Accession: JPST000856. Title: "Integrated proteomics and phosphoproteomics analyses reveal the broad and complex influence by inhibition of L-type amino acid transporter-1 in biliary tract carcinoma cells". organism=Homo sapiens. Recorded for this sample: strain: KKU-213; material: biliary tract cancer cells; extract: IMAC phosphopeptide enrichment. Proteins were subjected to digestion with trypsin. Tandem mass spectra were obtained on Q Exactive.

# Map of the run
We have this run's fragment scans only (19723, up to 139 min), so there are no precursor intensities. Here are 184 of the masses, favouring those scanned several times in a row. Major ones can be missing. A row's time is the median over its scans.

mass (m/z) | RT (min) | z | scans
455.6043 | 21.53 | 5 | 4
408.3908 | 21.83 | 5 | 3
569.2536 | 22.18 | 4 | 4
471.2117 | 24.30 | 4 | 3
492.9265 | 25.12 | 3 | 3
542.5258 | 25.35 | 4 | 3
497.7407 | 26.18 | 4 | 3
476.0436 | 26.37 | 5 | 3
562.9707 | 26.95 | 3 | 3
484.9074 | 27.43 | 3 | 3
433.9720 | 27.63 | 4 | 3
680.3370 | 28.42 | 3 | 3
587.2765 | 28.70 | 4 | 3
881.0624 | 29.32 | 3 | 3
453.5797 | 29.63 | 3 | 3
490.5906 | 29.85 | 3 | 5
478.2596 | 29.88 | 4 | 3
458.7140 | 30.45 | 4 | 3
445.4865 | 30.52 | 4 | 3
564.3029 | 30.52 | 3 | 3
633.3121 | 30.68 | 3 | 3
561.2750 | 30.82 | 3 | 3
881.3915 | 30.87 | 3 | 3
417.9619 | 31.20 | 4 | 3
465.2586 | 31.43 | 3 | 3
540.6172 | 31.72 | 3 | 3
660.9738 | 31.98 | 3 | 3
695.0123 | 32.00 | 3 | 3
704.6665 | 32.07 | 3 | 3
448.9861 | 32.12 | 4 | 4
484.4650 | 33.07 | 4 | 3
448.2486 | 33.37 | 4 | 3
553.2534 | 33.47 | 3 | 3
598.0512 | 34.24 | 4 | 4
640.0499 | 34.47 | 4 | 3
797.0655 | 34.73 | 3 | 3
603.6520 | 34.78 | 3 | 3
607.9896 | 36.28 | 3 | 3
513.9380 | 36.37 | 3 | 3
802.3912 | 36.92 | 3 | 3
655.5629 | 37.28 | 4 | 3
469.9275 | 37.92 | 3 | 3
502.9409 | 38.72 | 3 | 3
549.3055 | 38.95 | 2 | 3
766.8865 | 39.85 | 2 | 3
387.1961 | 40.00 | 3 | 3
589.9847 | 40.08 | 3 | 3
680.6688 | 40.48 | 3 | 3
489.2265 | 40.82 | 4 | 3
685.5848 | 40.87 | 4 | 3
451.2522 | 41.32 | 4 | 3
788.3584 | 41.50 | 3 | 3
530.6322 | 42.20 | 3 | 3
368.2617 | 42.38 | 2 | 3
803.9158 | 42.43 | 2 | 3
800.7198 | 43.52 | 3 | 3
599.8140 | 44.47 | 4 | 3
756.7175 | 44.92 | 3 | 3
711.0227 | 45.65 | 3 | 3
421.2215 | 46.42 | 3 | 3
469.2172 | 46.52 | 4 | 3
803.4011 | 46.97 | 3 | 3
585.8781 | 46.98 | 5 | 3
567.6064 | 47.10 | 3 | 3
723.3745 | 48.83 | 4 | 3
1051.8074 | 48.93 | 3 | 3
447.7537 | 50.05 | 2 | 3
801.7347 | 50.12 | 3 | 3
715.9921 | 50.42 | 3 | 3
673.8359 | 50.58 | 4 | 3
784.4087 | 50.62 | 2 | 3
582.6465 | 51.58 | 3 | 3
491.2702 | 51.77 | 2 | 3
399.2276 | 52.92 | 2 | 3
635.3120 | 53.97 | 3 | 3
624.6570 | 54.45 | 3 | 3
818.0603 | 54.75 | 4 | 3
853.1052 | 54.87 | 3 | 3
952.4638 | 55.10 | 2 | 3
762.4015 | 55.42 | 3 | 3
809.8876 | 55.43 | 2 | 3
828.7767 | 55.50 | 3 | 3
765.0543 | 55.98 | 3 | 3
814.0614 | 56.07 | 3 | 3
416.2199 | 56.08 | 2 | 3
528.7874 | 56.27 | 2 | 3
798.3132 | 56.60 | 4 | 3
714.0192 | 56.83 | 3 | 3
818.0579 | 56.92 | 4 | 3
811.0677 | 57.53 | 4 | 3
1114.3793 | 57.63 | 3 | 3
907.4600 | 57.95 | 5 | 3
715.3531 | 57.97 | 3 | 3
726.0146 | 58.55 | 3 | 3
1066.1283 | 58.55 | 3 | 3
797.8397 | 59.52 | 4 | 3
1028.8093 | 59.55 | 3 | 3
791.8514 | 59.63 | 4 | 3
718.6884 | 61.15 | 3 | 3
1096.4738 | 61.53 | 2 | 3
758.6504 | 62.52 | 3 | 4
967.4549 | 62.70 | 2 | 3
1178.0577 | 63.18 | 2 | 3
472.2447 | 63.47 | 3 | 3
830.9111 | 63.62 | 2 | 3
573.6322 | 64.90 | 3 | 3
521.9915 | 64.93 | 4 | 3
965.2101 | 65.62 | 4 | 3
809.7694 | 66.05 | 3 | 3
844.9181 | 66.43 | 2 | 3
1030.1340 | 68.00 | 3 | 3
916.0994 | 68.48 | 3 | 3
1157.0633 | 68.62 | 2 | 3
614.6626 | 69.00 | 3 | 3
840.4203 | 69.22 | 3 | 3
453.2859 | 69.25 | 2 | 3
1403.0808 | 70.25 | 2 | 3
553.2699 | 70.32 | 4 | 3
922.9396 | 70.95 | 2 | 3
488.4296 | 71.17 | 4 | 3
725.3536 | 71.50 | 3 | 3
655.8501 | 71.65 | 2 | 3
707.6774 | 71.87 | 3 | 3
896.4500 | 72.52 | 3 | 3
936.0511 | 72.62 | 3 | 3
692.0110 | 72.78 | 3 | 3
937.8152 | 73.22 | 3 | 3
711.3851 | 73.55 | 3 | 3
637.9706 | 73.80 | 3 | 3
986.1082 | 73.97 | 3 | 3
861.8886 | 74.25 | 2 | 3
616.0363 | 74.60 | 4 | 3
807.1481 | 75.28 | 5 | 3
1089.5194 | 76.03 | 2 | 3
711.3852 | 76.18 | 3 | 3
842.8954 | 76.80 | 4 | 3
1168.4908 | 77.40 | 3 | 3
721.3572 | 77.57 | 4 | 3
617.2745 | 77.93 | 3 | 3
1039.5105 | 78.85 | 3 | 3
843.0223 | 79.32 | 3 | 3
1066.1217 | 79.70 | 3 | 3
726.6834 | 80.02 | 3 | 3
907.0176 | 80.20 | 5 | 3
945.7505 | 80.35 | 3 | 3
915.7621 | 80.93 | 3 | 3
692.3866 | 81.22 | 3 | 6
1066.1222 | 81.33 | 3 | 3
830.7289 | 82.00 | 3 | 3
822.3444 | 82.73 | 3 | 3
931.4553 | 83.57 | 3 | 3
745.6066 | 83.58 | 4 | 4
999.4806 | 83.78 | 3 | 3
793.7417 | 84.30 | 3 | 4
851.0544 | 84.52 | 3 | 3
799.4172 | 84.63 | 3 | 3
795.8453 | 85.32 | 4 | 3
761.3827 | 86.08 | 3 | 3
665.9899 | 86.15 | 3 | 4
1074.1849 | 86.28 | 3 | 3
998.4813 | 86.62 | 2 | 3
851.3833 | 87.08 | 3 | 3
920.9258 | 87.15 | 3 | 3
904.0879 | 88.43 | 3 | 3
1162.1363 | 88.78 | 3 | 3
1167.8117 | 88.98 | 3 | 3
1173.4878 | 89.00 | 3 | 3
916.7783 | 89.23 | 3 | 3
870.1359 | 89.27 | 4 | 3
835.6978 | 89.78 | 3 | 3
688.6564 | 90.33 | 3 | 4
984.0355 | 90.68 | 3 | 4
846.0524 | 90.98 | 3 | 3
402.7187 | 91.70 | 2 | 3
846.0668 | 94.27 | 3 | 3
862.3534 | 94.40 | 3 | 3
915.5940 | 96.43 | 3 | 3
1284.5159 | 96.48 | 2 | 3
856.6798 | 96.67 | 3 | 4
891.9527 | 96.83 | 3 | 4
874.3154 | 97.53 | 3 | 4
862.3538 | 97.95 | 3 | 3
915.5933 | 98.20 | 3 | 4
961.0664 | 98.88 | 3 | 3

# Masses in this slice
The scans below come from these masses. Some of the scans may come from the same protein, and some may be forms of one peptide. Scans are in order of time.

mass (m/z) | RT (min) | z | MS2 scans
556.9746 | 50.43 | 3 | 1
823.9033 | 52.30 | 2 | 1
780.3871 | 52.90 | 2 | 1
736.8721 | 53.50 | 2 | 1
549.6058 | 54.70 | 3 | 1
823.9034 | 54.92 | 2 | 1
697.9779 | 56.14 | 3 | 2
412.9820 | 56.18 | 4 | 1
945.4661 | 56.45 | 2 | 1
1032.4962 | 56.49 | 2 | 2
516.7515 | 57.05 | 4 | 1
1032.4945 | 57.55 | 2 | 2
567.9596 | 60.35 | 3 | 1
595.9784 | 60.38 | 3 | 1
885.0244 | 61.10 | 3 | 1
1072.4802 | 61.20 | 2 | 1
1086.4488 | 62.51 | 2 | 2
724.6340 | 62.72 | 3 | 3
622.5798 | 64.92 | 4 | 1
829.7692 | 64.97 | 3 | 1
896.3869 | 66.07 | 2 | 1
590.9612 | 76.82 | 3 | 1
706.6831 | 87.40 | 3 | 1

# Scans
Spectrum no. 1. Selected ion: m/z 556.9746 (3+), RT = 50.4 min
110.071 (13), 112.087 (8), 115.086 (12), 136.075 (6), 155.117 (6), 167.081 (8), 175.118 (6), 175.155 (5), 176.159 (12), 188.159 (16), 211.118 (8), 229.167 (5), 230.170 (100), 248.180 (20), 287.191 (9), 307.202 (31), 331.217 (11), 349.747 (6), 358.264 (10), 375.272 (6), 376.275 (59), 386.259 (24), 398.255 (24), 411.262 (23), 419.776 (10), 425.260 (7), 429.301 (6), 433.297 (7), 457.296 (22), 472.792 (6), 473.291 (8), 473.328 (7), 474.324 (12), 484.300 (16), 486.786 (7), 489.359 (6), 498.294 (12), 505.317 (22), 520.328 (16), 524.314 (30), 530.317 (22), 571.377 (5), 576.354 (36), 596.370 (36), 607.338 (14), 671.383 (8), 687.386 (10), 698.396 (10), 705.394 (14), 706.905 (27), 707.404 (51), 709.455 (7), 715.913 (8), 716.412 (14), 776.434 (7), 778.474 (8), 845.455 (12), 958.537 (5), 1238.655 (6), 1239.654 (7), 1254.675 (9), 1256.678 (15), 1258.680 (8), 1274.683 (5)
Possible identities:
1. (+229.16)-GVARLS(+79.97)AEAEK(+229.16)	99%
Peak assignments: R-NH3 immonium 112.09; cleaved tag 230.17; b1 287.19; b4++ 307.20; a2 358.26; y1 376.28; b2 386.26; b6-H3PO4++ 398.26; a3 429.30; b3 457.30; b8-H3PO4++ 498.29; y2 505.32; p-H3PO4+++ 524.31; y3 576.35; b4-NH3 596.37; y4-H2O 687.39; y4 705.39; b5-NH3 709.46; y5 776.43; y6-H3PO4 845.46; y7-H3PO4 958.54

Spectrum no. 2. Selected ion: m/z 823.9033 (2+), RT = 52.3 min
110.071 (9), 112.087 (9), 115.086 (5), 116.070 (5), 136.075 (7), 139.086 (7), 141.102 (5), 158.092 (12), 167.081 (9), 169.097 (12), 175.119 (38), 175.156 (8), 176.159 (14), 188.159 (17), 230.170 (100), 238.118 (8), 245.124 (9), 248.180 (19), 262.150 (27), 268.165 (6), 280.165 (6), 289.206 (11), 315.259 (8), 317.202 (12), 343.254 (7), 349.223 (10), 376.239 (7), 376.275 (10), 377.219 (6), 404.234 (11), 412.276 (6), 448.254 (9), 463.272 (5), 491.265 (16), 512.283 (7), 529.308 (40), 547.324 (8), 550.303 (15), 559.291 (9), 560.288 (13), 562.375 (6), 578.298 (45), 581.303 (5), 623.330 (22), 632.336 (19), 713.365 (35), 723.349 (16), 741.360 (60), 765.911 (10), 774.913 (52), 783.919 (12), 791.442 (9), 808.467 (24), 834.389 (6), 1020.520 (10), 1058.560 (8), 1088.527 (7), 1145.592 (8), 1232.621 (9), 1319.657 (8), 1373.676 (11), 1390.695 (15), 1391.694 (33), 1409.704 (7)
Possible identities:
1. (+229.16)-SSSSYPIS(+79.97)PAVSR	99%
Peak assignments: R-NH3 immonium 112.09; Y immonium 136.08; PA-CO internal 141.10; y1-NH3 158.09; PA internal 169.10; y1 175.12; cleaved tag 230.17; y2-NH3 245.12; y2 262.15; PAV internal 268.17; a1 289.21; b1 317.20; a2 376.24; b2 404.23; a3 463.27; b3 491.27; y5-NH3 512.28; y5 529.31; a4 550.30; b4-H2O 560.29; b4 578.30; a5 713.37; b5-H2O 723.35; b5 741.36; p-H3PO4++ 774.91; y8-H3PO4 808.47; b8-H3PO4 1020.52; y10-H3PO4 1058.56; y11-H3PO4 1145.59; y12-H3PO4 1232.62

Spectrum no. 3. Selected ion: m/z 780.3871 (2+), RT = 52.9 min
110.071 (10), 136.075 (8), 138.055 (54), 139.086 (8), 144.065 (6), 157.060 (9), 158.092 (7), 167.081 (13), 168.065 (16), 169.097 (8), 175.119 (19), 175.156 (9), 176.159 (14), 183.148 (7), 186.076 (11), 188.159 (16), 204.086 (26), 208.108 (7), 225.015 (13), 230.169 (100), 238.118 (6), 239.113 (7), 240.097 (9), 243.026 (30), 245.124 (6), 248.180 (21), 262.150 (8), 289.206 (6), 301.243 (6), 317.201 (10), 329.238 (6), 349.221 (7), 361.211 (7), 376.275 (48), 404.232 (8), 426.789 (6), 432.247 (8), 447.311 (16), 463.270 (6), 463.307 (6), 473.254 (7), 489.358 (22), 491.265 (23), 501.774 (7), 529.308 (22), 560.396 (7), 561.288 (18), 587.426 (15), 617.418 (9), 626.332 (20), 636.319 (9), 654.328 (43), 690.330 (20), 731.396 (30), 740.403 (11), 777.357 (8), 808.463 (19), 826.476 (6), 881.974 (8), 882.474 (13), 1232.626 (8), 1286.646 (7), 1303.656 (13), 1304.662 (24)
Against scan 2, the neutral mass is about 87.03 Da lighter. Shared peaks include scan 2's b1, b2, b3, y1, y2 and y5. Moved by the same mass: scan 2's b5 to 654.33 (b4 here).
Possible identities:
1. (+229.16)-SSSYPIS(+79.97)PAVSR	99%
Peak assignments: Y immonium 136.08; y1-NH3 158.09; y1 175.12; cleaved tag 230.17; y2-NH3 245.12; y2 262.15; a1 289.21; b1 317.20; b2 404.23; a3 463.27; b3-H2O 473.25; b3 491.27; y5 529.31; a4 626.33; b4-H2O 636.32; b4 654.33; p-H3PO4++ 731.40; y8-H3PO4 808.46

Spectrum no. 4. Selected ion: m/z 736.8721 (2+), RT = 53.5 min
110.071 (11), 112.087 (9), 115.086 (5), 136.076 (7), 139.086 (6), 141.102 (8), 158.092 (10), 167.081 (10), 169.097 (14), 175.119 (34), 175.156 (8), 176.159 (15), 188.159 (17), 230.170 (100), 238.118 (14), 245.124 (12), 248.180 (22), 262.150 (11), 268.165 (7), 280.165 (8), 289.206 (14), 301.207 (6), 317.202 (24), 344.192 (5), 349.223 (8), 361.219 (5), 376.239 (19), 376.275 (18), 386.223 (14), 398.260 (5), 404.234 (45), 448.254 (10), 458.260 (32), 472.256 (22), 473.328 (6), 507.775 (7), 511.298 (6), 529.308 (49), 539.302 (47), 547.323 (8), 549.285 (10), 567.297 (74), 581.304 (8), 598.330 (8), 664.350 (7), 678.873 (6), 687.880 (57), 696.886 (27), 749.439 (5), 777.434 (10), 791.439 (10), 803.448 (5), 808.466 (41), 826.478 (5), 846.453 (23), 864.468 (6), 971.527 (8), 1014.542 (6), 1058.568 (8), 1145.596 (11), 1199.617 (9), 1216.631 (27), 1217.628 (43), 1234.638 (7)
Compared with scan 3, the neutral mass is about 87.03 Da lighter. The peaks in common include that scan's b1, b2, y1, y2 and y5. Shifted by that mass: that scan's b4 to 567.30 (b3 here).
Possible identities:
1. (+229.16)-SSYPIS(+79.97)PAVSR	99%
Peak assignments: R-NH3 immonium 112.09; Y immonium 136.08; PA-CO internal 141.10; y1-NH3 158.09; PA internal 169.10; y1 175.12; cleaved tag 230.17; y2-NH3 245.12; y2 262.15; PAV internal 268.17; a1 289.21; b1 317.20; y3-NH3 344.19; y3 361.22; a2 376.24; b2-H2O 386.22; b2 404.23; y5-H2O 511.30; y5 529.31; a3 539.30; b3-H2O 549.29; b3 567.30; y6-H3PO4 598.33; b4 664.35; p-H3PO4++ 687.88; a5 749.44; b5 777.43; y8-H3PO4 808.47; b6-H3PO4 846.45; y9-H3PO4 971.53; b8-H3PO4 1014.54; y10-H3PO4 1058.57

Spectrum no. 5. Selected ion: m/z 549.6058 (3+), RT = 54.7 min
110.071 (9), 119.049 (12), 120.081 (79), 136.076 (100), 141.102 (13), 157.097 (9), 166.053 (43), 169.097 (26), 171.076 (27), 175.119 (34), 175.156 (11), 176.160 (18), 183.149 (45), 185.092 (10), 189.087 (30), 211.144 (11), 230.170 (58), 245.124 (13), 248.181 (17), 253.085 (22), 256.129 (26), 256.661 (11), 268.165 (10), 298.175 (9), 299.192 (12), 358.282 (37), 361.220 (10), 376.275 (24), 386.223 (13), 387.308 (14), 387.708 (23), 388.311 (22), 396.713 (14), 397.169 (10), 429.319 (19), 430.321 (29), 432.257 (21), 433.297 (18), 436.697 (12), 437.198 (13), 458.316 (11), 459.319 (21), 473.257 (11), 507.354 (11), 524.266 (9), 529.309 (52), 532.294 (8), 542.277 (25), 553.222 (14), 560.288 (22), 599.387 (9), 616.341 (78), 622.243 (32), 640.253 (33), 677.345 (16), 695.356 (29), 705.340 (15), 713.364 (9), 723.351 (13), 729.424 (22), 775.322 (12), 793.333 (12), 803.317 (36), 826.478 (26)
Relative to scan 4, this peptide measures about 174.07 Da heavier. Recurring here: scan 4's y1, y3 and y5.
Possible identities:
1. (+229.16)-S(+79.97)SSSYPISPAVSR	95%
Peak assignments: Y immonium 136.08; y1 175.12; cleaved tag 230.17; y2-NH3 245.12; SPA internal 256.13; PAV internal 268.17; PIS internal 298.18; y3 361.22; b2-H3PO4 386.22; b1 397.17; y4 432.26; b3-H3PO4 473.26; y5 529.31; b3-H2O 553.22; b4-H3PO4 560.29; y6 616.34; b4-H2O 640.25; b5-H3PO4 723.35; y7 729.42; b5-H2O 803.32; y8 826.48

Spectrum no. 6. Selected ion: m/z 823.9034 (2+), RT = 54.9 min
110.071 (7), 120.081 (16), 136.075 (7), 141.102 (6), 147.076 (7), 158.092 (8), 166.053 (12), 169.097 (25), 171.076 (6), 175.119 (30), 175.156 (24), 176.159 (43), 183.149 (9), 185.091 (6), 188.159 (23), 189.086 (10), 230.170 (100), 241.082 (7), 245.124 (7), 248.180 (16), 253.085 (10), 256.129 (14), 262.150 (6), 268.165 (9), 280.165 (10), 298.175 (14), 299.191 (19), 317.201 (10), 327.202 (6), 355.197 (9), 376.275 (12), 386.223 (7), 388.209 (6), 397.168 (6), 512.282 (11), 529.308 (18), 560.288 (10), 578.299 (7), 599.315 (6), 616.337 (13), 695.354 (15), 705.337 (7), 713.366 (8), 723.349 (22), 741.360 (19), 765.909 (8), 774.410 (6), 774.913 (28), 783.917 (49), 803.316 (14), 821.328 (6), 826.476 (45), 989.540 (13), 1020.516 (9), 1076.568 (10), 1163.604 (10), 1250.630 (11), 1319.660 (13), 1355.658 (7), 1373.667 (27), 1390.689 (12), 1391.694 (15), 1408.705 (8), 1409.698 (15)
The same precursor as scan 2, but 3 min later. A modification may sit on another residue here, which would move the fragments between the two sites. Recurring here: that scan's y1, y2 and y5.
Possible identities:
1. (+229.16)-S(+79.97)SSSYPISPAVSR	95%
Peak assignments: Y immonium 136.08; y1-NH3 158.09; y1 175.12; cleaved tag 230.17; y2-NH3 245.12; SPA internal 256.13; y2 262.15; PAV internal 268.17; PIS-H2O internal 280.17; PIS internal 298.18; SPAV internal 355.20; b2-H3PO4 386.22; b1 397.17; y5-NH3 512.28; y5 529.31; b4-H3PO4 560.29; y6-NH3 599.32; y6 616.34; b5-H3PO4 723.35; p-H3PO4++ 774.91; b5-H2O 803.32; b5 821.33; y8 826.48; y9 989.54; b8-H3PO4 1020.52; y10 1076.57; y11 1163.60; y12 1250.63

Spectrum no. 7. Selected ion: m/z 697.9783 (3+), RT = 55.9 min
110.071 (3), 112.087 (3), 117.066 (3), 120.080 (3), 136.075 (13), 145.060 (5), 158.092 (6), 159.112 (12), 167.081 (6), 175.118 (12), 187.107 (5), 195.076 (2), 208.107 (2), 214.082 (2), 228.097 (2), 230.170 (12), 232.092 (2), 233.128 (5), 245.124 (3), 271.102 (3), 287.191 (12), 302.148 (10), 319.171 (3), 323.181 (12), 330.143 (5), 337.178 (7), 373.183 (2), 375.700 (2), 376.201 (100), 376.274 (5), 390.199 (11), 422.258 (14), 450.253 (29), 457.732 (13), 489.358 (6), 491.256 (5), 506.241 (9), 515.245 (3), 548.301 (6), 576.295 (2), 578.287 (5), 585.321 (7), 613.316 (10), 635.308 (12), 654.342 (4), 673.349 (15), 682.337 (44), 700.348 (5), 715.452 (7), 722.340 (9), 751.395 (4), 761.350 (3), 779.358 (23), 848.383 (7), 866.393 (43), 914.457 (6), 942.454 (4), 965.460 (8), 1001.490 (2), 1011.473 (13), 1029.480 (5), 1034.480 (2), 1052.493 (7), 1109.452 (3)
Possible identities:
1. (+229.16)-GYYS(+79.97)PYSVSGSGSTAGSR	99%
Peak assignments: R-NH3 immonium 112.09; SG-CO internal 117.07; Y immonium 136.08; SG internal 145.06; y1-NH3 158.09; SV-CO internal 159.11; y1 175.12; SV internal 187.11; SGS-H2O internal 214.08; cleaved tag 230.17; SGS internal 232.09; y2-NH3 245.12; b1 287.19; y3-NH3 302.15; y3 319.17; y4-NH3 373.18; a2 422.26; b2 450.25; y5 491.26; y6 578.29; a3 585.32; b3 613.32; y7 635.31; b4-H3PO4 682.34; y8 722.34; y9-H2O 761.35; y9 779.36; y10-H2O 848.38; y10 866.39; b6-H3PO4 942.45; y11 965.46; b7-H3PO4 1029.48; y12-H2O 1034.48; y12 1052.49; b7-H2O 1109.45

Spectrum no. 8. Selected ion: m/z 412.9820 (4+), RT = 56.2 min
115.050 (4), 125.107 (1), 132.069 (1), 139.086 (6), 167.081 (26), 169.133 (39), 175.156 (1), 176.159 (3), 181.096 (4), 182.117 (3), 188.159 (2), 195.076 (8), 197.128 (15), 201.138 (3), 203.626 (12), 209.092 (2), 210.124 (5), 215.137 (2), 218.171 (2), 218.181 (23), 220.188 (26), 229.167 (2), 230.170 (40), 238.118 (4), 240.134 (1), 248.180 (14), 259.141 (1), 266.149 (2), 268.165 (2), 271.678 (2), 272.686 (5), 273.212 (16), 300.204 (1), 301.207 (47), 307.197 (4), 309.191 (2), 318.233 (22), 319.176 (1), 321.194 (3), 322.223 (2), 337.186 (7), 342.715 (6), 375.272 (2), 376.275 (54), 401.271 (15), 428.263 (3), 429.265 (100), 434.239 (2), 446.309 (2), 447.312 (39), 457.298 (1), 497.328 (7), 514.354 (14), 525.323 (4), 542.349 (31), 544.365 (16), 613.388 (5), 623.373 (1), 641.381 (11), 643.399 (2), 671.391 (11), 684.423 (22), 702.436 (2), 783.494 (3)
Possible identities:
1. (+229.16)-AQLEPVAS(+79.97)PAK(+229.16)	99%
Peak assignments: PV-CO internal 169.13; PV internal 197.13; cleaved tag 230.17; PVA internal 268.17; y3++ 272.69; a1 273.21; b1 301.21; y4-H3PO4++ 307.20; y5-H3PO4++ 342.72; y1 376.28; a2 401.27; b2 429.27; y2 447.31; a3 514.35; b3-NH3 525.32; b3 542.35; y3 544.37; y4-H3PO4 613.39; a4 643.40; b4 671.39; y5-H3PO4 684.42; y6-H3PO4 783.49

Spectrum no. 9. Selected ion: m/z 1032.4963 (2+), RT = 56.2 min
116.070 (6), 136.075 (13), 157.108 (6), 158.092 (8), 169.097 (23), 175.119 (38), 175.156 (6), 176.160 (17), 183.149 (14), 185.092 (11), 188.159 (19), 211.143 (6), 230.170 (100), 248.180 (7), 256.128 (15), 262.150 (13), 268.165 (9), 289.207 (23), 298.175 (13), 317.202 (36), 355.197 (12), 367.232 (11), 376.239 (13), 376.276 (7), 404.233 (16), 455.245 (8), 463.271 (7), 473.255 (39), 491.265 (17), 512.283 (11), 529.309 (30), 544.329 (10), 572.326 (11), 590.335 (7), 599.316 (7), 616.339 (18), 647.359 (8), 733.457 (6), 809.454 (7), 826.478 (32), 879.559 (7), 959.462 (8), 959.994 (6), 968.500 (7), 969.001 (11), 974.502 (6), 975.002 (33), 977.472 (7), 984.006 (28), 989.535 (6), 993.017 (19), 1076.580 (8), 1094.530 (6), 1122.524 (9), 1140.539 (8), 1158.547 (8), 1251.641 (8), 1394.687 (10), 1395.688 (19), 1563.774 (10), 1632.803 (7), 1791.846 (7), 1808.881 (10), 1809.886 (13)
Against scan 5, the neutral mass is about 417.18 Da heavier. The peaks in common include scan 5's y1, y5, y6 and y8.
Possible identities:
1. (+229.16)-SSSVGS(+79.97)SSSYPISPAVSR	55%
2. (+229.16)-SSSVGSSS(+79.97)SYPISPAVSR	20%
3. (+229.16)-SSSVGSS(+79.97)SSYPISPAVSR	20%
These differ only in where the modification sits.
Peak assignments for the first candidate: Y immonium 136.08; y1-H2O 157.11; y1-NH3 158.09; PA internal 169.10; y1 175.12; PI-CO internal 183.15; SP internal 185.09; PI internal 211.14; cleaved tag 230.17; SPA internal 256.13; y2 262.15; PAV internal 268.17; a1 289.21; PIS internal 298.18; b1 317.20; SPAV internal 355.20; a2 376.24; b2 404.23; a3 463.27; b3-H2O 473.26; b3 491.27; y5-NH3 512.28; y5 529.31; b4-H2O 572.33; b4 590.34; y6-NH3 599.32; y6 616.34; b5 647.36; y8-NH3 809.45; y8 826.48; b9-H3PO4 977.47; y9 989.54; y10 1076.58; b10-H3PO4 1140.54

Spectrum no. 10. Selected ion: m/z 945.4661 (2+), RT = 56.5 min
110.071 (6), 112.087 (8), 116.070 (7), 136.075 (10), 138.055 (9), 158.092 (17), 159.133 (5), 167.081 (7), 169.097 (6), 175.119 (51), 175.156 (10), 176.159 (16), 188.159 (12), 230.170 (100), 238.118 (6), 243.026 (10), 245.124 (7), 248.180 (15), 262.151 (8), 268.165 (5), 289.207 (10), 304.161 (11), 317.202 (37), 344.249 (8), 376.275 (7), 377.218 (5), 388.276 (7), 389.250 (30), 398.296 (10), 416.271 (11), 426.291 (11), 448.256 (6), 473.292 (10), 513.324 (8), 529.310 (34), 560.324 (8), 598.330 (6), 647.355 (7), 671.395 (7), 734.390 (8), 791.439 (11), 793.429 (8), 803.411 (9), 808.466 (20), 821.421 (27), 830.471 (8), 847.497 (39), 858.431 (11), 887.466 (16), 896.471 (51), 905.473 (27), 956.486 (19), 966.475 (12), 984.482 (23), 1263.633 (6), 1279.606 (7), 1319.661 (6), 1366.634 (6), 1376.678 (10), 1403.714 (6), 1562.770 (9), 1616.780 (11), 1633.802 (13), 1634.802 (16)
Compared with scan 6, the neutral mass is about 243.13 Da heavier. Shared peaks include scan 6's y1, y2 and y5.
Possible identities:
1. (+229.16)-SVGSSSSYPIS(+79.97)PAVSR	99%
Peak assignments: R-NH3 immonium 112.09; Y immonium 136.08; y1-NH3 158.09; PA internal 169.10; y1 175.12; cleaved tag 230.17; y2-NH3 245.12; y2 262.15; PAV internal 268.17; a1 289.21; b1 317.20; a2 388.28; b2 416.27; b3 473.29; y5 529.31; b4 560.32; y6-H3PO4 598.33; b5 647.36; b6 734.39; a7 793.43; b7-H2O 803.41; y8-H3PO4 808.47; b7 821.42; p-H3PO4++ 896.47; a8 956.49; b8-H2O 966.48; b8 984.48; b11-H3PO4 1263.63; y13-H3PO4 1319.66; y14-H3PO4 1376.68

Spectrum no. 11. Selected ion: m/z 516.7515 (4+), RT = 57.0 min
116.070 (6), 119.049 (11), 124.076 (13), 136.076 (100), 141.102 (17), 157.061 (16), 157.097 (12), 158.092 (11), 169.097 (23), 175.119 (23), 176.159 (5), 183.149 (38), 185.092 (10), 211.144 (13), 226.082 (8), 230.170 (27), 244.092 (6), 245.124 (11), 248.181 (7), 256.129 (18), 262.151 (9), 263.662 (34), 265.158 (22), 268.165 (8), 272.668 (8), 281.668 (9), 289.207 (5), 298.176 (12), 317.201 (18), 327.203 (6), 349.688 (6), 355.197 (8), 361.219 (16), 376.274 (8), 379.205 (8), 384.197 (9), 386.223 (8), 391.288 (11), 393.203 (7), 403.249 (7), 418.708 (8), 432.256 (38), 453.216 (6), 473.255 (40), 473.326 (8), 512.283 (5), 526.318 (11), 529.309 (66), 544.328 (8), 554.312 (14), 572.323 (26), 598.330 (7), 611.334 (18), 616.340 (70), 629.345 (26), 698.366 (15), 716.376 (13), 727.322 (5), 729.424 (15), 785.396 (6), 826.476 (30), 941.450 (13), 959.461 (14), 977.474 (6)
Relative to scan 10, the neutral mass is about 174.06 Da heavier. The peaks in common include that scan's b1, y1, y2 and y5.
Possible identities:
1. (+229.16)-SS(+79.97)SVGSSSSYPISPAVSR	60%
2. (+229.16)-SSS(+79.97)VGSSSSYPISPAVSR	35%
These differ only in where the modification sits.
Peak assignments for the first candidate: Y immonium 136.08; PA-CO internal 141.10; VG internal 157.10; y1-NH3 158.09; PA internal 169.10; y1 175.12; PI-CO internal 183.15; SP internal 185.09; PI internal 211.14; cleaved tag 230.17; y2-NH3 245.12; SPA internal 256.13; y2 262.15; y5++ 265.16; PAV internal 268.17; a1 289.21; PIS internal 298.18; b1 317.20; SPAV internal 355.20; y3 361.22; b2-H3PO4 386.22; y4 432.26; b3-H3PO4 473.26; y5-NH3 512.28; y5 529.31; b4-H3PO4 572.32; y6-H2O 598.33; y6 616.34; b5-H3PO4 629.35; b6-H3PO4 716.38; b5 727.32; y7 729.42; y8 826.48; b9-H3PO4 977.47

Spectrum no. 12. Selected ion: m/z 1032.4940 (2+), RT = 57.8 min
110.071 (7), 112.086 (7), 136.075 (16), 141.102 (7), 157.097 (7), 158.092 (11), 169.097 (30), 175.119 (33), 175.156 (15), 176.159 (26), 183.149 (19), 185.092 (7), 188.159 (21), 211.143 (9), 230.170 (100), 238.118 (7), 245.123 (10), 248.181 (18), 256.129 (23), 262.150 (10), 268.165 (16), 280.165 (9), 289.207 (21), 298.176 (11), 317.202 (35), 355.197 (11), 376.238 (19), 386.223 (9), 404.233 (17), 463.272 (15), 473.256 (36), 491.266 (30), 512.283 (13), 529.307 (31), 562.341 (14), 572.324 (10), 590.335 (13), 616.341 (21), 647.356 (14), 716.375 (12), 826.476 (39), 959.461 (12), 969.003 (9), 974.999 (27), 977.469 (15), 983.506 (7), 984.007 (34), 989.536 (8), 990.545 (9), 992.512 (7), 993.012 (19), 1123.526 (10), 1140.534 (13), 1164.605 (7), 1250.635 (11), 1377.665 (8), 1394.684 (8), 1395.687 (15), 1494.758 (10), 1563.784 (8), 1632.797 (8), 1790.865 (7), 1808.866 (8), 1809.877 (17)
Relative to scan 10, the neutral mass is about 174.06 Da heavier. Recurring here: that scan's b1, y1, y2 and y5. Moved by the same mass: that scan's b2 to 590.34 (b4 here), b3 to 647.36 (b5 here).
Possible identities:
1. (+229.16)-SSSVGS(+79.97)SSSYPISPAVSR	95%
Peak assignments: R-NH3 immonium 112.09; Y immonium 136.08; PA-CO internal 141.10; VG internal 157.10; y1-NH3 158.09; PA internal 169.10; y1 175.12; PI-CO internal 183.15; SP internal 185.09; PI internal 211.14; cleaved tag 230.17; SPA-H2O internal 238.12; y2-NH3 245.12; SPA internal 256.13; y2 262.15; PAV internal 268.17; PIS-H2O internal 280.17; a1 289.21; PIS internal 298.18; b1 317.20; SPAV internal 355.20; a2 376.24; b2-H2O 386.22; b2 404.23; a3 463.27; b3-H2O 473.26; b3 491.27; y5-NH3 512.28; y5 529.31; a4 562.34; b4-H2O 572.32; b4 590.34; y6 616.34; b5 647.36; b6-H3PO4 716.38; y8 826.48; b9-H3PO4 977.47; p-H3PO4++ 983.51; y9 989.54; y9 isotope 990.55; b10-H3PO4 1140.53; y12 1250.64

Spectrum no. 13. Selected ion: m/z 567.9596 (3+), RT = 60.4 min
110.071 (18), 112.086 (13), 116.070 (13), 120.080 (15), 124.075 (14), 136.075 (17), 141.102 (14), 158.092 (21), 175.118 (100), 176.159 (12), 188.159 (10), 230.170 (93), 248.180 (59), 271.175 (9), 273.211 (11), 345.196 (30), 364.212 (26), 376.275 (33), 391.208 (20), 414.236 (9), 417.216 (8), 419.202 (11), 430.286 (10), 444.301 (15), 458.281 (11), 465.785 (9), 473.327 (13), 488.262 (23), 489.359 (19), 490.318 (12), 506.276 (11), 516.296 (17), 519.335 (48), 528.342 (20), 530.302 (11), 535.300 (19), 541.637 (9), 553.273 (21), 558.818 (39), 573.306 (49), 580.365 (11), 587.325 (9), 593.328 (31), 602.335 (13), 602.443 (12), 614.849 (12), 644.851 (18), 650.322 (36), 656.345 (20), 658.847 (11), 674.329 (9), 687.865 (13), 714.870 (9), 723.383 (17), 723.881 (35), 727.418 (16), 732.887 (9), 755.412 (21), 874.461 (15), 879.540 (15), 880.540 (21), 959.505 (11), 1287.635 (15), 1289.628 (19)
Possible identities:
1. (+229.16)-DLDK(+229.16)ADS(+79.97)MIR	99%
Peak assignments: R-NH3 immonium 112.09; y1-NH3 158.09; y1 175.12; cleaved tag 230.17; y2-NH3 271.18; b1 345.20; a2 430.29; b2 458.28; b4++ 465.79; y4-H3PO4 488.26; y7-H3PO4++ 516.30; p-H3PO4+++ 535.30; b6++ 558.82; b3 573.31; b7-H3PO4++ 593.33; b8-H3PO4++ 658.85; y6-H3PO4 674.33

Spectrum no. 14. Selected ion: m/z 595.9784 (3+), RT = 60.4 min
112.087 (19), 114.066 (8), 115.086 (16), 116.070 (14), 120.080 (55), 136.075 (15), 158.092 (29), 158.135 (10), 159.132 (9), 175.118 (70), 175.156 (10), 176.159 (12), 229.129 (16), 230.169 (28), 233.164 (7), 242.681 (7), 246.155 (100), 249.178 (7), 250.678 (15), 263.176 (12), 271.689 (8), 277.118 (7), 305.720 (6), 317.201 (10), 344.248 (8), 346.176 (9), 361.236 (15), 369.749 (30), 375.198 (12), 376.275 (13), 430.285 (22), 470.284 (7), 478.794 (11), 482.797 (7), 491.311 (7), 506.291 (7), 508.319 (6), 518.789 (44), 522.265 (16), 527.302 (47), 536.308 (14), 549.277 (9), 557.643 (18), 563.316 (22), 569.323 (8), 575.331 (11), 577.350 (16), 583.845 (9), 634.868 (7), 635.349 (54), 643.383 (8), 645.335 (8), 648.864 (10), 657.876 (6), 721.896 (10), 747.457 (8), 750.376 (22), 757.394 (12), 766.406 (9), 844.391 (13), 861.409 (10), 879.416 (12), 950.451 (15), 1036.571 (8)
Possible identities:
1. (+229.16)-RRLT(+79.97)AEDLFEAR	99%
Peak assignments: R-NH3 immonium 112.09; F immonium 120.08; y1-NH3 158.09; y1 175.12; y2-NH3 229.13; cleaved tag 230.17; y2 246.16; b2-NH3++ 263.18; b2++ 271.69; FE internal 277.12; b4-H3PO4++ 369.75; y3 375.20; y4 522.27; b7-H3PO4++ 527.30; p-H3PO4+++ 563.32; b8-H3PO4++ 583.85; y5 635.35; b10-H3PO4++ 721.90; y6 750.38; y7-H2O 861.41; y7 879.42; y8 950.45

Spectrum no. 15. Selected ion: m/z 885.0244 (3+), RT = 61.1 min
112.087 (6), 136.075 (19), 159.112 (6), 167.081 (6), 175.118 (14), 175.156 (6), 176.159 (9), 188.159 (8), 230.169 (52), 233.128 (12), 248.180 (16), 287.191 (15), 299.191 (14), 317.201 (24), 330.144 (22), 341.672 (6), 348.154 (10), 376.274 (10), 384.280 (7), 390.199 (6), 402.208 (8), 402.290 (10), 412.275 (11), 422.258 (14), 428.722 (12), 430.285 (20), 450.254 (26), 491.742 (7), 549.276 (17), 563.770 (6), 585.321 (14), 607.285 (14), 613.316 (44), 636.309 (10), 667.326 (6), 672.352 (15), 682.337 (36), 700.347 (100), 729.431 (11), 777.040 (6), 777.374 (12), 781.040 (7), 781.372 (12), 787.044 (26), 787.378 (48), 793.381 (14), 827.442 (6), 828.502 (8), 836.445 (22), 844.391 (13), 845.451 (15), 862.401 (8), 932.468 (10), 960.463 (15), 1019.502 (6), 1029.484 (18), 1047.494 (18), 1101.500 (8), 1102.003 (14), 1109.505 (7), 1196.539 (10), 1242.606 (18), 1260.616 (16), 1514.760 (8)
Possible identities:
1. (+229.16)-GYYSPYSVS(+79.97)GSGS(+79.97)TAGSRTGS(+79.97)R	15%
2. (+229.16)-GYYSPYSVSGS(+79.97)GS(+79.97)TAGSRTGS(+79.97)R	15%
3. (+229.16)-GYYSPYSVS(+79.97)GS(+79.97)GSTAGSRTGS(+79.97)R	15%
4. (+229.16)-GYYSPYSVS(+79.97)GSGS(+79.97)TAGSRT(+79.97)GSR	10%
These differ only in where the modification sits.
Peak assignments for the first candidate: R-NH3 immonium 112.09; Y immonium 136.08; y1 175.12; cleaved tag 230.17; b1 287.19; YSP-H2O internal 330.14; YSP internal 348.15; y4-H3PO4 402.21; a2 422.26; b2 450.25; a3 585.32; b3 613.32; a4 672.35; b4-H2O 682.34; b4 700.35; a6 932.47; b6 960.46; a7 1019.50; b7-H2O 1029.48; b7 1047.49

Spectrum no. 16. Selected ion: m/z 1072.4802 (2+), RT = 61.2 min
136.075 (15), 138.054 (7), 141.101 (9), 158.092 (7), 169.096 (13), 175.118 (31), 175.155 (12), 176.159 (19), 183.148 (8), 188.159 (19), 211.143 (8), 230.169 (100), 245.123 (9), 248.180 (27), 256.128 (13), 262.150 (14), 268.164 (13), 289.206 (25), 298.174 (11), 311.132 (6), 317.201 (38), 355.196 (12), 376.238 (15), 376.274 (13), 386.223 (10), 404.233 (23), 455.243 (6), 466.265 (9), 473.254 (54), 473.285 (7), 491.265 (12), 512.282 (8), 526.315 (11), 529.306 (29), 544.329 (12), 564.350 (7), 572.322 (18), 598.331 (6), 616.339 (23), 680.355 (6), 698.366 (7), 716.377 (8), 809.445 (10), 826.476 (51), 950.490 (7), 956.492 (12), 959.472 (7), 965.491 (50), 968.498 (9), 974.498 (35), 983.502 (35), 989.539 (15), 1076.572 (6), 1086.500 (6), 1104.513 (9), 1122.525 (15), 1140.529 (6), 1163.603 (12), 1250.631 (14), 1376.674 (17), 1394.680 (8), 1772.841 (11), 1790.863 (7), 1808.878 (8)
Possible identities:
1. (+229.16)-SSS(+79.97)VGS(+79.97)SSSYPISPAVSR	50%
2. (+229.16)-SSS(+79.97)VGSS(+79.97)SSYPISPAVSR	35%
3. (+229.16)-SSSVGS(+79.97)S(+79.97)SSYPISPAVSR	10%
These differ only in where the modification sits.
Peak assignments for the first candidate: Y immonium 136.08; PA-CO internal 141.10; y1-NH3 158.09; PA internal 169.10; y1 175.12; PI-CO internal 183.15; PI internal 211.14; cleaved tag 230.17; y2-NH3 245.12; SPA internal 256.13; y2 262.15; PAV internal 268.16; a1 289.21; PIS internal 298.17; b1 317.20; SPAV internal 355.20; a2 376.24; b2-H2O 386.22; b2 404.23; PISPA internal 466.27; b3-H3PO4 473.25; y5-NH3 512.28; y5 529.31; b4-H3PO4 572.32; y6-H2O 598.33; y6 616.34; y8-NH3 809.45; y8 826.48; y9 989.54; y10 1076.57; y11 1163.60; y12 1250.63; y14-H3PO4 1376.67

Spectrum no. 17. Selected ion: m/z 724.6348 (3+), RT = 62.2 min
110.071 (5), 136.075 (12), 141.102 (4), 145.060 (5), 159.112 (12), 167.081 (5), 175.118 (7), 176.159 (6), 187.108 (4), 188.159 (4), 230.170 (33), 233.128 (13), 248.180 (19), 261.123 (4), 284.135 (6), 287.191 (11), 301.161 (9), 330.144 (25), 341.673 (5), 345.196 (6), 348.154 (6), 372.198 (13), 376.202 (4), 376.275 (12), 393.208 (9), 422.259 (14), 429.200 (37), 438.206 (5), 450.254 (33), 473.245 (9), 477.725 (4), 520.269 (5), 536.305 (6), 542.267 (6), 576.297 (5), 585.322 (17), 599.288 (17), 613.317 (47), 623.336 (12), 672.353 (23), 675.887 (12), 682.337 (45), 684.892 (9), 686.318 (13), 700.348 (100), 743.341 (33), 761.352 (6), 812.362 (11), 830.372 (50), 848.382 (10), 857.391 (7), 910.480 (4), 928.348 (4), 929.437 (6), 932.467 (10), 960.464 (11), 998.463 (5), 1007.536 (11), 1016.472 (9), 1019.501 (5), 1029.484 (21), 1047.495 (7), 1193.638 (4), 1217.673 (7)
Relative to scan 7, the neutral mass is about 79.97 Da heavier. Shared peaks include scan 7's b1, b2, b3 and y1.
Possible identities:
1. (+229.16)-GYYSPYSVS(+79.97)GSGSTAGS(+79.97)R	70%
2. (+229.16)-GYYSPYS(+79.97)VSGSGSTAGS(+79.97)R	15%
3. (+229.16)-GYYSPYSVSGSGS(+79.97)TAGS(+79.97)R	5%
These differ only in where the modification sits.
Peak assignments for the first candidate: Y immonium 136.08; GS internal 145.06; SV-CO internal 159.11; y1 175.12; SV internal 187.11; cleaved tag 230.17; PY-CO internal 233.13; PY internal 261.12; b1 287.19; y3-H3PO4 301.16; YSP-H2O internal 330.14; YSP internal 348.15; y4-H3PO4 372.20; a2 422.26; b2 450.25; y5-H3PO4 473.25; a3 585.32; b3 613.32; a4 672.35; b4-H2O 682.34; b4 700.35; y9-H3PO4 761.35; y10-H3PO4 928.35; a6 932.47; b6 960.46; a7 1019.50; b7-H2O 1029.48; b7 1047.50

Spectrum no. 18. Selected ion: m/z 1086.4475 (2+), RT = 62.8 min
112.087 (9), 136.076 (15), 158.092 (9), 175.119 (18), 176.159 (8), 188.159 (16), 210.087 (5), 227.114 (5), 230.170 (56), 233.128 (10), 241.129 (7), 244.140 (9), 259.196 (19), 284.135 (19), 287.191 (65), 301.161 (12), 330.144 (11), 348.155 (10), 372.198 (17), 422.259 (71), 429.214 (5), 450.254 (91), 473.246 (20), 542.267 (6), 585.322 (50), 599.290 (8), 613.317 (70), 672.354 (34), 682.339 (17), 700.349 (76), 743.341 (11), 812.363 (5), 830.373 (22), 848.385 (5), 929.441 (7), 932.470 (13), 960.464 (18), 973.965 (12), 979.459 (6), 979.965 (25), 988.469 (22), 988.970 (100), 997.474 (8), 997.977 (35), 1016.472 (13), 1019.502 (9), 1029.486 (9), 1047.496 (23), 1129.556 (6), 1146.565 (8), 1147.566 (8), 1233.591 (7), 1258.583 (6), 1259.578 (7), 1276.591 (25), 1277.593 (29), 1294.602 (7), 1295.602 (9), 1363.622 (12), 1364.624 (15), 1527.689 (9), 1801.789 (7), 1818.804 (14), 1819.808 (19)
Against scan 7, this peptide measures about 79.97 Da heavier. Shared peaks include scan 7's b1, b2, b3 and y1.
Possible identities:
1. (+229.16)-GYYSPYSVSGS(+79.97)GSTAGS(+79.97)R	50%
2. (+229.16)-GYYSPYSVSGSGS(+79.97)TAGS(+79.97)R	40%
3. (+229.16)-GYYSPYSVS(+79.97)GSGSTAGS(+79.97)R	5%
These differ only in where the modification sits.
Peak assignments for the first candidate: R-NH3 immonium 112.09; Y immonium 136.08; y1-NH3 158.09; y1 175.12; cleaved tag 230.17; y2-H3PO4 244.14; a1 259.20; b1 287.19; y3-H3PO4 301.16; YSP-H2O internal 330.14; YSP internal 348.16; y4-H3PO4 372.20; a2 422.26; b2 450.25; y5-H3PO4 473.25; a3 585.32; b3 613.32; a4 672.35; b4-H2O 682.34; b4 700.35; a6 932.47; b6 960.46; a7 1019.50; b7-H2O 1029.49; b7 1047.50; b8 1146.57; b8 isotope 1147.57; b9 1233.59

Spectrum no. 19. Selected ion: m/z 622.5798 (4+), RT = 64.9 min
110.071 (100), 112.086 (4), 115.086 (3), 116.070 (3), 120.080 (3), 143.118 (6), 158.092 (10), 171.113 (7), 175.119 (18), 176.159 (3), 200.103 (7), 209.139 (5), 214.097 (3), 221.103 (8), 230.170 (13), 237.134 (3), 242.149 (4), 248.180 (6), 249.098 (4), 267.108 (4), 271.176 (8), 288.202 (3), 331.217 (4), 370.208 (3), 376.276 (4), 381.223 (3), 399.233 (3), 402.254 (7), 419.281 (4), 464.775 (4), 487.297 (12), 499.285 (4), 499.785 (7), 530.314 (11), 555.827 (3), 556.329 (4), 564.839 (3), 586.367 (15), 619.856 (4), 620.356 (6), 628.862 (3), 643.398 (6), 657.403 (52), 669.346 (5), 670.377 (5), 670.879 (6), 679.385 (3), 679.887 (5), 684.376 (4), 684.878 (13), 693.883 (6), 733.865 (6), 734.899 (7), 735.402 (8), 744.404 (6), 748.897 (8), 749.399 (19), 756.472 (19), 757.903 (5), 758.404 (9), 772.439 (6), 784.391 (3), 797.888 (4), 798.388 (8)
Possible identities:
1. (+229.16)-TAQLERS(+79.97)LQEEHVAVAQLR	99%
Peak assignments: H immonium 110.07; R-NH3 immonium 112.09; VA-CO internal 143.12; y1-NH3 158.09; VA internal 171.11; y1 175.12; AQ internal 200.10; HV-CO internal 209.14; cleaved tag 230.17; HV internal 237.13; QL internal 242.15; EH-H2O internal 249.10; EH internal 267.11; y2-NH3 271.18; y2 288.20; b1 331.22; AVAQ internal 370.21; y3-NH3 399.23; b2 402.25; b6++ 464.78; y4 487.30; b7-H3PO4++ 499.29; b3 530.31; b8-H3PO4++ 555.83; b8-H3PO4++ isotope 556.33; y5 586.37; b9-H3PO4++ 619.86; b9-H3PO4++ isotope 620.36; b4 643.40; y6 657.40; b10-H3PO4++ 684.38; b11-H3PO4++ 748.90; y7 756.47; b5 772.44; b11++ 797.89

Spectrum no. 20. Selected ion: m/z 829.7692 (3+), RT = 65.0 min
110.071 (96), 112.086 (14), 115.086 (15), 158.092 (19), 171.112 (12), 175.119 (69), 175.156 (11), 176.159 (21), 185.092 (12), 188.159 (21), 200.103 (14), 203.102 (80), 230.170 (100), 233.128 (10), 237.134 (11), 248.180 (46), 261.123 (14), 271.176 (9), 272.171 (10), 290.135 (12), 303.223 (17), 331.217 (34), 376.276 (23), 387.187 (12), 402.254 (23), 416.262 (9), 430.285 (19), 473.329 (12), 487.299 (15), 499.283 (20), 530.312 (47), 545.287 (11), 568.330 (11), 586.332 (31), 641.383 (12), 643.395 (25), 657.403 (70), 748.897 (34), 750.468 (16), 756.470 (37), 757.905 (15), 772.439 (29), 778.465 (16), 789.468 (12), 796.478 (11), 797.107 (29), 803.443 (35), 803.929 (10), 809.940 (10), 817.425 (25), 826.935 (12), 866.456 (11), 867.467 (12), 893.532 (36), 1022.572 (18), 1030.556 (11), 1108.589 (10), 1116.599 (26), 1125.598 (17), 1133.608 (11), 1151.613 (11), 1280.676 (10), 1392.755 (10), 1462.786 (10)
The same neutral mass as scan 19, in a different charge state and at about the same time. Recurring here: that scan's b2, b3, b4, b5, y1, y4, y6 and y7.
Possible identities:
1. (+229.16)-TAQLERS(+79.97)LQEEHVAVAQLR	99%
Peak assignments: H immonium 110.07; R-NH3 immonium 112.09; y1-NH3 158.09; VA internal 171.11; y1 175.12; AQ internal 200.10; cleaved tag 230.17; HV internal 237.13; y2-NH3 271.18; a1 303.22; b1 331.22; b2 402.25; y3 416.26; y4 487.30; b7-H3PO4++ 499.28; b3 530.31; b4 643.40; y6 657.40; b11-H3PO4++ 748.90; y7 756.47; b5 772.44; p-H3PO4+++ 797.11; b12-H3PO4++ 817.43; y8 893.53; y9 1022.57; y10-H2O 1133.61; y10 1151.61; y12 1392.76

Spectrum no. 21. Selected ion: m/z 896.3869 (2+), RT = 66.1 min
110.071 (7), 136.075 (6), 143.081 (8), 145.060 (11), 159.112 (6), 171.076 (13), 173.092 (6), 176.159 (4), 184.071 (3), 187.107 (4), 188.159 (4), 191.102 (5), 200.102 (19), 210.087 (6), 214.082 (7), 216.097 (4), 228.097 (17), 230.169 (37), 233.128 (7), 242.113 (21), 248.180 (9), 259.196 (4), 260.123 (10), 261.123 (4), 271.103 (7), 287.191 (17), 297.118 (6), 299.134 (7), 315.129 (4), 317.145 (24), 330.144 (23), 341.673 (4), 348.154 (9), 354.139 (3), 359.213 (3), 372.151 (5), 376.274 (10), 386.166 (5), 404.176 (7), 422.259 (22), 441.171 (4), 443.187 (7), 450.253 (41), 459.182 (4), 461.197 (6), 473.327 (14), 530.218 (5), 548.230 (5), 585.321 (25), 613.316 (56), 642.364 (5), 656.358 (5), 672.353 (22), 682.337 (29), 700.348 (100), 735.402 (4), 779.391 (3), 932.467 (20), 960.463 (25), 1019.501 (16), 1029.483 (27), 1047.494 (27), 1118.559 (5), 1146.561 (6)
Against scan 7, the neutral mass is about 300.15 Da lighter. Shared peaks include that scan's b1, b2 and b3. Shifted by that mass: that scan's y5 to 191.10 (y2 here).
Possible identities:
1. (+229.16)-GYYSPYSVSGSGS(+79.97)TA	50%
2. (+229.16)-GYYSPYSVS(+79.97)GSGSTA	20%
3. (+229.16)-GYYSPYSVSGS(+79.97)GSTA	20%
4. (+229.16)-GYYSPYSVSGSGST(+79.97)A	5%
These differ only in where the modification sits.
Peak assignments for the first candidate: Y immonium 136.08; SG internal 145.06; SV-CO internal 159.11; y2-H2O 173.09; SV internal 187.11; y2 191.10; cleaved tag 230.17; PY-CO internal 233.13; a1 259.20; y3-H3PO4 260.12; PY internal 261.12; b1 287.19; y4-H3PO4 317.15; YSP-H2O internal 330.14; YSP internal 348.15; y5-H3PO4 404.18; a2 422.26; b2 450.25; y6-H3PO4 461.20; y7-H3PO4 548.23; a3 585.32; b3 613.32; a4 672.35; b4-H2O 682.34; b4 700.35; b5-H2O 779.39; a6 932.47; b6 960.46; a7 1019.50; b7-H2O 1029.48; b7 1047.49; b8 1146.56

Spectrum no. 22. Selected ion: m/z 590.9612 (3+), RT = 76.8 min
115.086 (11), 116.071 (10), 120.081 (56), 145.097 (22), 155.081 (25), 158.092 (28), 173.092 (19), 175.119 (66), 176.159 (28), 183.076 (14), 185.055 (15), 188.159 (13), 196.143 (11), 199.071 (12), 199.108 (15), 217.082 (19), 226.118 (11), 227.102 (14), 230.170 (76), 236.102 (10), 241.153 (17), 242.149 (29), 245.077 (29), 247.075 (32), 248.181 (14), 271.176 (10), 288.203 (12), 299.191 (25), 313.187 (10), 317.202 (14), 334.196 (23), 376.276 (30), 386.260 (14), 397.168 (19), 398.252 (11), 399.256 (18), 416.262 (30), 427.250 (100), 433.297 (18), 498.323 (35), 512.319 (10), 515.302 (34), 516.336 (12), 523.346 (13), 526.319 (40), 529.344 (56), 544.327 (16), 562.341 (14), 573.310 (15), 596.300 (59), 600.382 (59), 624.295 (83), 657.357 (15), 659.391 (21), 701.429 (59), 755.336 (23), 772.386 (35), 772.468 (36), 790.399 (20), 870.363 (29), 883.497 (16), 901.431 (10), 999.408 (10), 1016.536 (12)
Possible identities:
1. (+229.16)-S(+79.97)QVMDEATALQLR	99%
Peak assignments: AT-CO internal 145.10; AT-H2O internal 155.08; y1-NH3 158.09; AT internal 173.09; y1 175.12; DE-CO internal 217.08; cleaved tag 230.17; LQ internal 242.15; DE internal 245.08; MD internal 247.08; y2-NH3 271.18; y2 288.20; ALQ internal 313.19; b1 397.17; y3-H2O 398.25; y3 416.26; b2-H3PO4 427.25; y4-NH3 512.32; b3-H3PO4 526.32; y4 529.34; a3 596.30; y5 600.38; b3 624.30; b4-H3PO4 657.36; y6 701.43; b4 755.34; b5-H3PO4 772.39; y7 772.47; b5 870.36; y8-H2O 883.50; b6-H3PO4 901.43; b6 999.41; y9 1016.54

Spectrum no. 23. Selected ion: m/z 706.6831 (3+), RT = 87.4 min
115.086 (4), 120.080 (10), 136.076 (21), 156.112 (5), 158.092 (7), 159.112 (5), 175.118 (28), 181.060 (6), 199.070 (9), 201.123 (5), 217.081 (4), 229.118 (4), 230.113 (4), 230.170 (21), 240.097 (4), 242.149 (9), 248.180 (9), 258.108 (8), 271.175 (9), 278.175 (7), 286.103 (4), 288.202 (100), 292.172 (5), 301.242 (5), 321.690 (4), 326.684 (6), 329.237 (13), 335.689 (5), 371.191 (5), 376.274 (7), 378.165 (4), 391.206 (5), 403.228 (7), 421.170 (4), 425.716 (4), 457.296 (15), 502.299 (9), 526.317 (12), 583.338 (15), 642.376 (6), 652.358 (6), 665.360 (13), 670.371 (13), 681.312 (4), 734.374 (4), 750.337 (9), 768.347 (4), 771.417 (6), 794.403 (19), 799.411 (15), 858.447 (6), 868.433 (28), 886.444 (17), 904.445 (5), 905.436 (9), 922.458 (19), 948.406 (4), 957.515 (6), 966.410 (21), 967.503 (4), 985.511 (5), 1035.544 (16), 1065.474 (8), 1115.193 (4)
Possible identities:
1. (+229.16)-VQS(+79.97)GSESVIQEYVDLR	99%
Peak assignments: Y immonium 136.08; y1-NH3 158.09; y1 175.12; SE-H2O internal 199.07; DL-CO internal 201.12; SE internal 217.08; DL internal 229.12; QE-CO internal 230.11; cleaved tag 230.17; QE-H2O internal 240.10; IQ internal 242.15; QE internal 258.11; y2-NH3 271.18; y2 288.20; a1 301.24; b1 329.24; IQE internal 371.19; YVD internal 378.17; y3 403.23; QEY internal 421.17; b2 457.30; y4 502.30; b3-H3PO4 526.32; b4-H3PO4 583.34; y5 665.36; b5-H3PO4 670.37; b4 681.31; b5-H2O 750.34; b5 768.35; y6 794.40; b6-H3PO4 799.41; b7-H3PO4 886.44; y7-H2O 904.45; y7-NH3 905.44; y7 922.46; b7-H2O 966.41; b8-H3PO4 985.51; y8 1035.54; b8-H2O 1065.47

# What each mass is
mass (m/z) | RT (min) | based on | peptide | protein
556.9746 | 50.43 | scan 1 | (+229.16)-GVARLS(+79.97)AEAEK(+229.16) | PLEC
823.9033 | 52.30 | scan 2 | (+229.16)-SSSSYPIS(+79.97)PAVSR | PLEC
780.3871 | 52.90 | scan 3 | (+229.16)-SSSYPIS(+79.97)PAVSR | PLEC
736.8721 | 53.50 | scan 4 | (+229.16)-SSYPIS(+79.97)PAVSR | PLEC
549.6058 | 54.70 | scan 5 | (+229.16)-S(+79.97)SSSYPISPAVSR | PLEC
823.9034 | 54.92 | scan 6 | (+229.16)-S(+79.97)SSSYPISPAVSR | PLEC
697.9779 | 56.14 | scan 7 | (+229.16)-GYYS(+79.97)PYSVSGSGSTAGSR | PLEC
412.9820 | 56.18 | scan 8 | (+229.16)-AQLEPVAS(+79.97)PAK(+229.16) | PLEC
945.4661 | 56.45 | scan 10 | (+229.16)-SVGSSSSYPIS(+79.97)PAVSR | PLEC
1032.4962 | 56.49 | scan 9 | (+229.16)-SSSVGS(+79.97)SSSYPISPAVSR (site uncertain) | PLEC
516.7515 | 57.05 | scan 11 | (+229.16)-SS(+79.97)SVGSSSSYPISPAVSR (site uncertain) | PLEC
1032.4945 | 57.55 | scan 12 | (+229.16)-SSSVGS(+79.97)SSSYPISPAVSR | PLEC
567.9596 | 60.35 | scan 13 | (+229.16)-DLDK(+229.16)ADS(+79.97)MIR | PLEC
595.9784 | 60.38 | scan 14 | (+229.16)-RRLT(+79.97)AEDLFEAR | PLEC
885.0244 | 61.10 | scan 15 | (+229.16)-GYYSPYSVS(+79.97)GSGS(+79.97)TAGSRTGS(+79.97)R (only a guess) | PLEC, if the peptide is right
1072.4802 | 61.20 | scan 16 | (+229.16)-SSS(+79.97)VGS(+79.97)SSSYPISPAVSR (site uncertain) | PLEC
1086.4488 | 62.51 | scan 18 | (+229.16)-GYYSPYSVSGS(+79.97)GSTAGS(+79.97)R (site uncertain) | PLEC
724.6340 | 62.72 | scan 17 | (+229.16)-GYYSPYSVS(+79.97)GSGSTAGS(+79.97)R (site uncertain) | PLEC
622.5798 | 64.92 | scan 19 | (+229.16)-TAQLERS(+79.97)LQEEHVAVAQLR | PLEC
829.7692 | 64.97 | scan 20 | (+229.16)-TAQLERS(+79.97)LQEEHVAVAQLR | PLEC
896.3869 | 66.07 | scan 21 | (+229.16)-GYYSPYSVSGSGS(+79.97)TA (site uncertain) | PLEC
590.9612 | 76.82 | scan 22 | (+229.16)-S(+79.97)QVMDEATALQLR | PLEC
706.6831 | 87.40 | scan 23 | (+229.16)-VQS(+79.97)GSESVIQEYVDLR | PLEC

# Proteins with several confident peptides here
- Scans 1, 2, 3, 4, 5, 6, 7, 8, 9, 10, 11, 12, 13, 14, 16, 17, 18, 19, 20, 21, 22 and 23: 14 peptides of Plectin (PLEC, Q15149). These scans cover residues 578-587, 1176-1186, 1428-1438, 1442-1457, 1726-1744, 3782-3793, 4037-4049, 4384-4401 and 4610-4627 of its 4684 residues. Scan 15 may belong here too.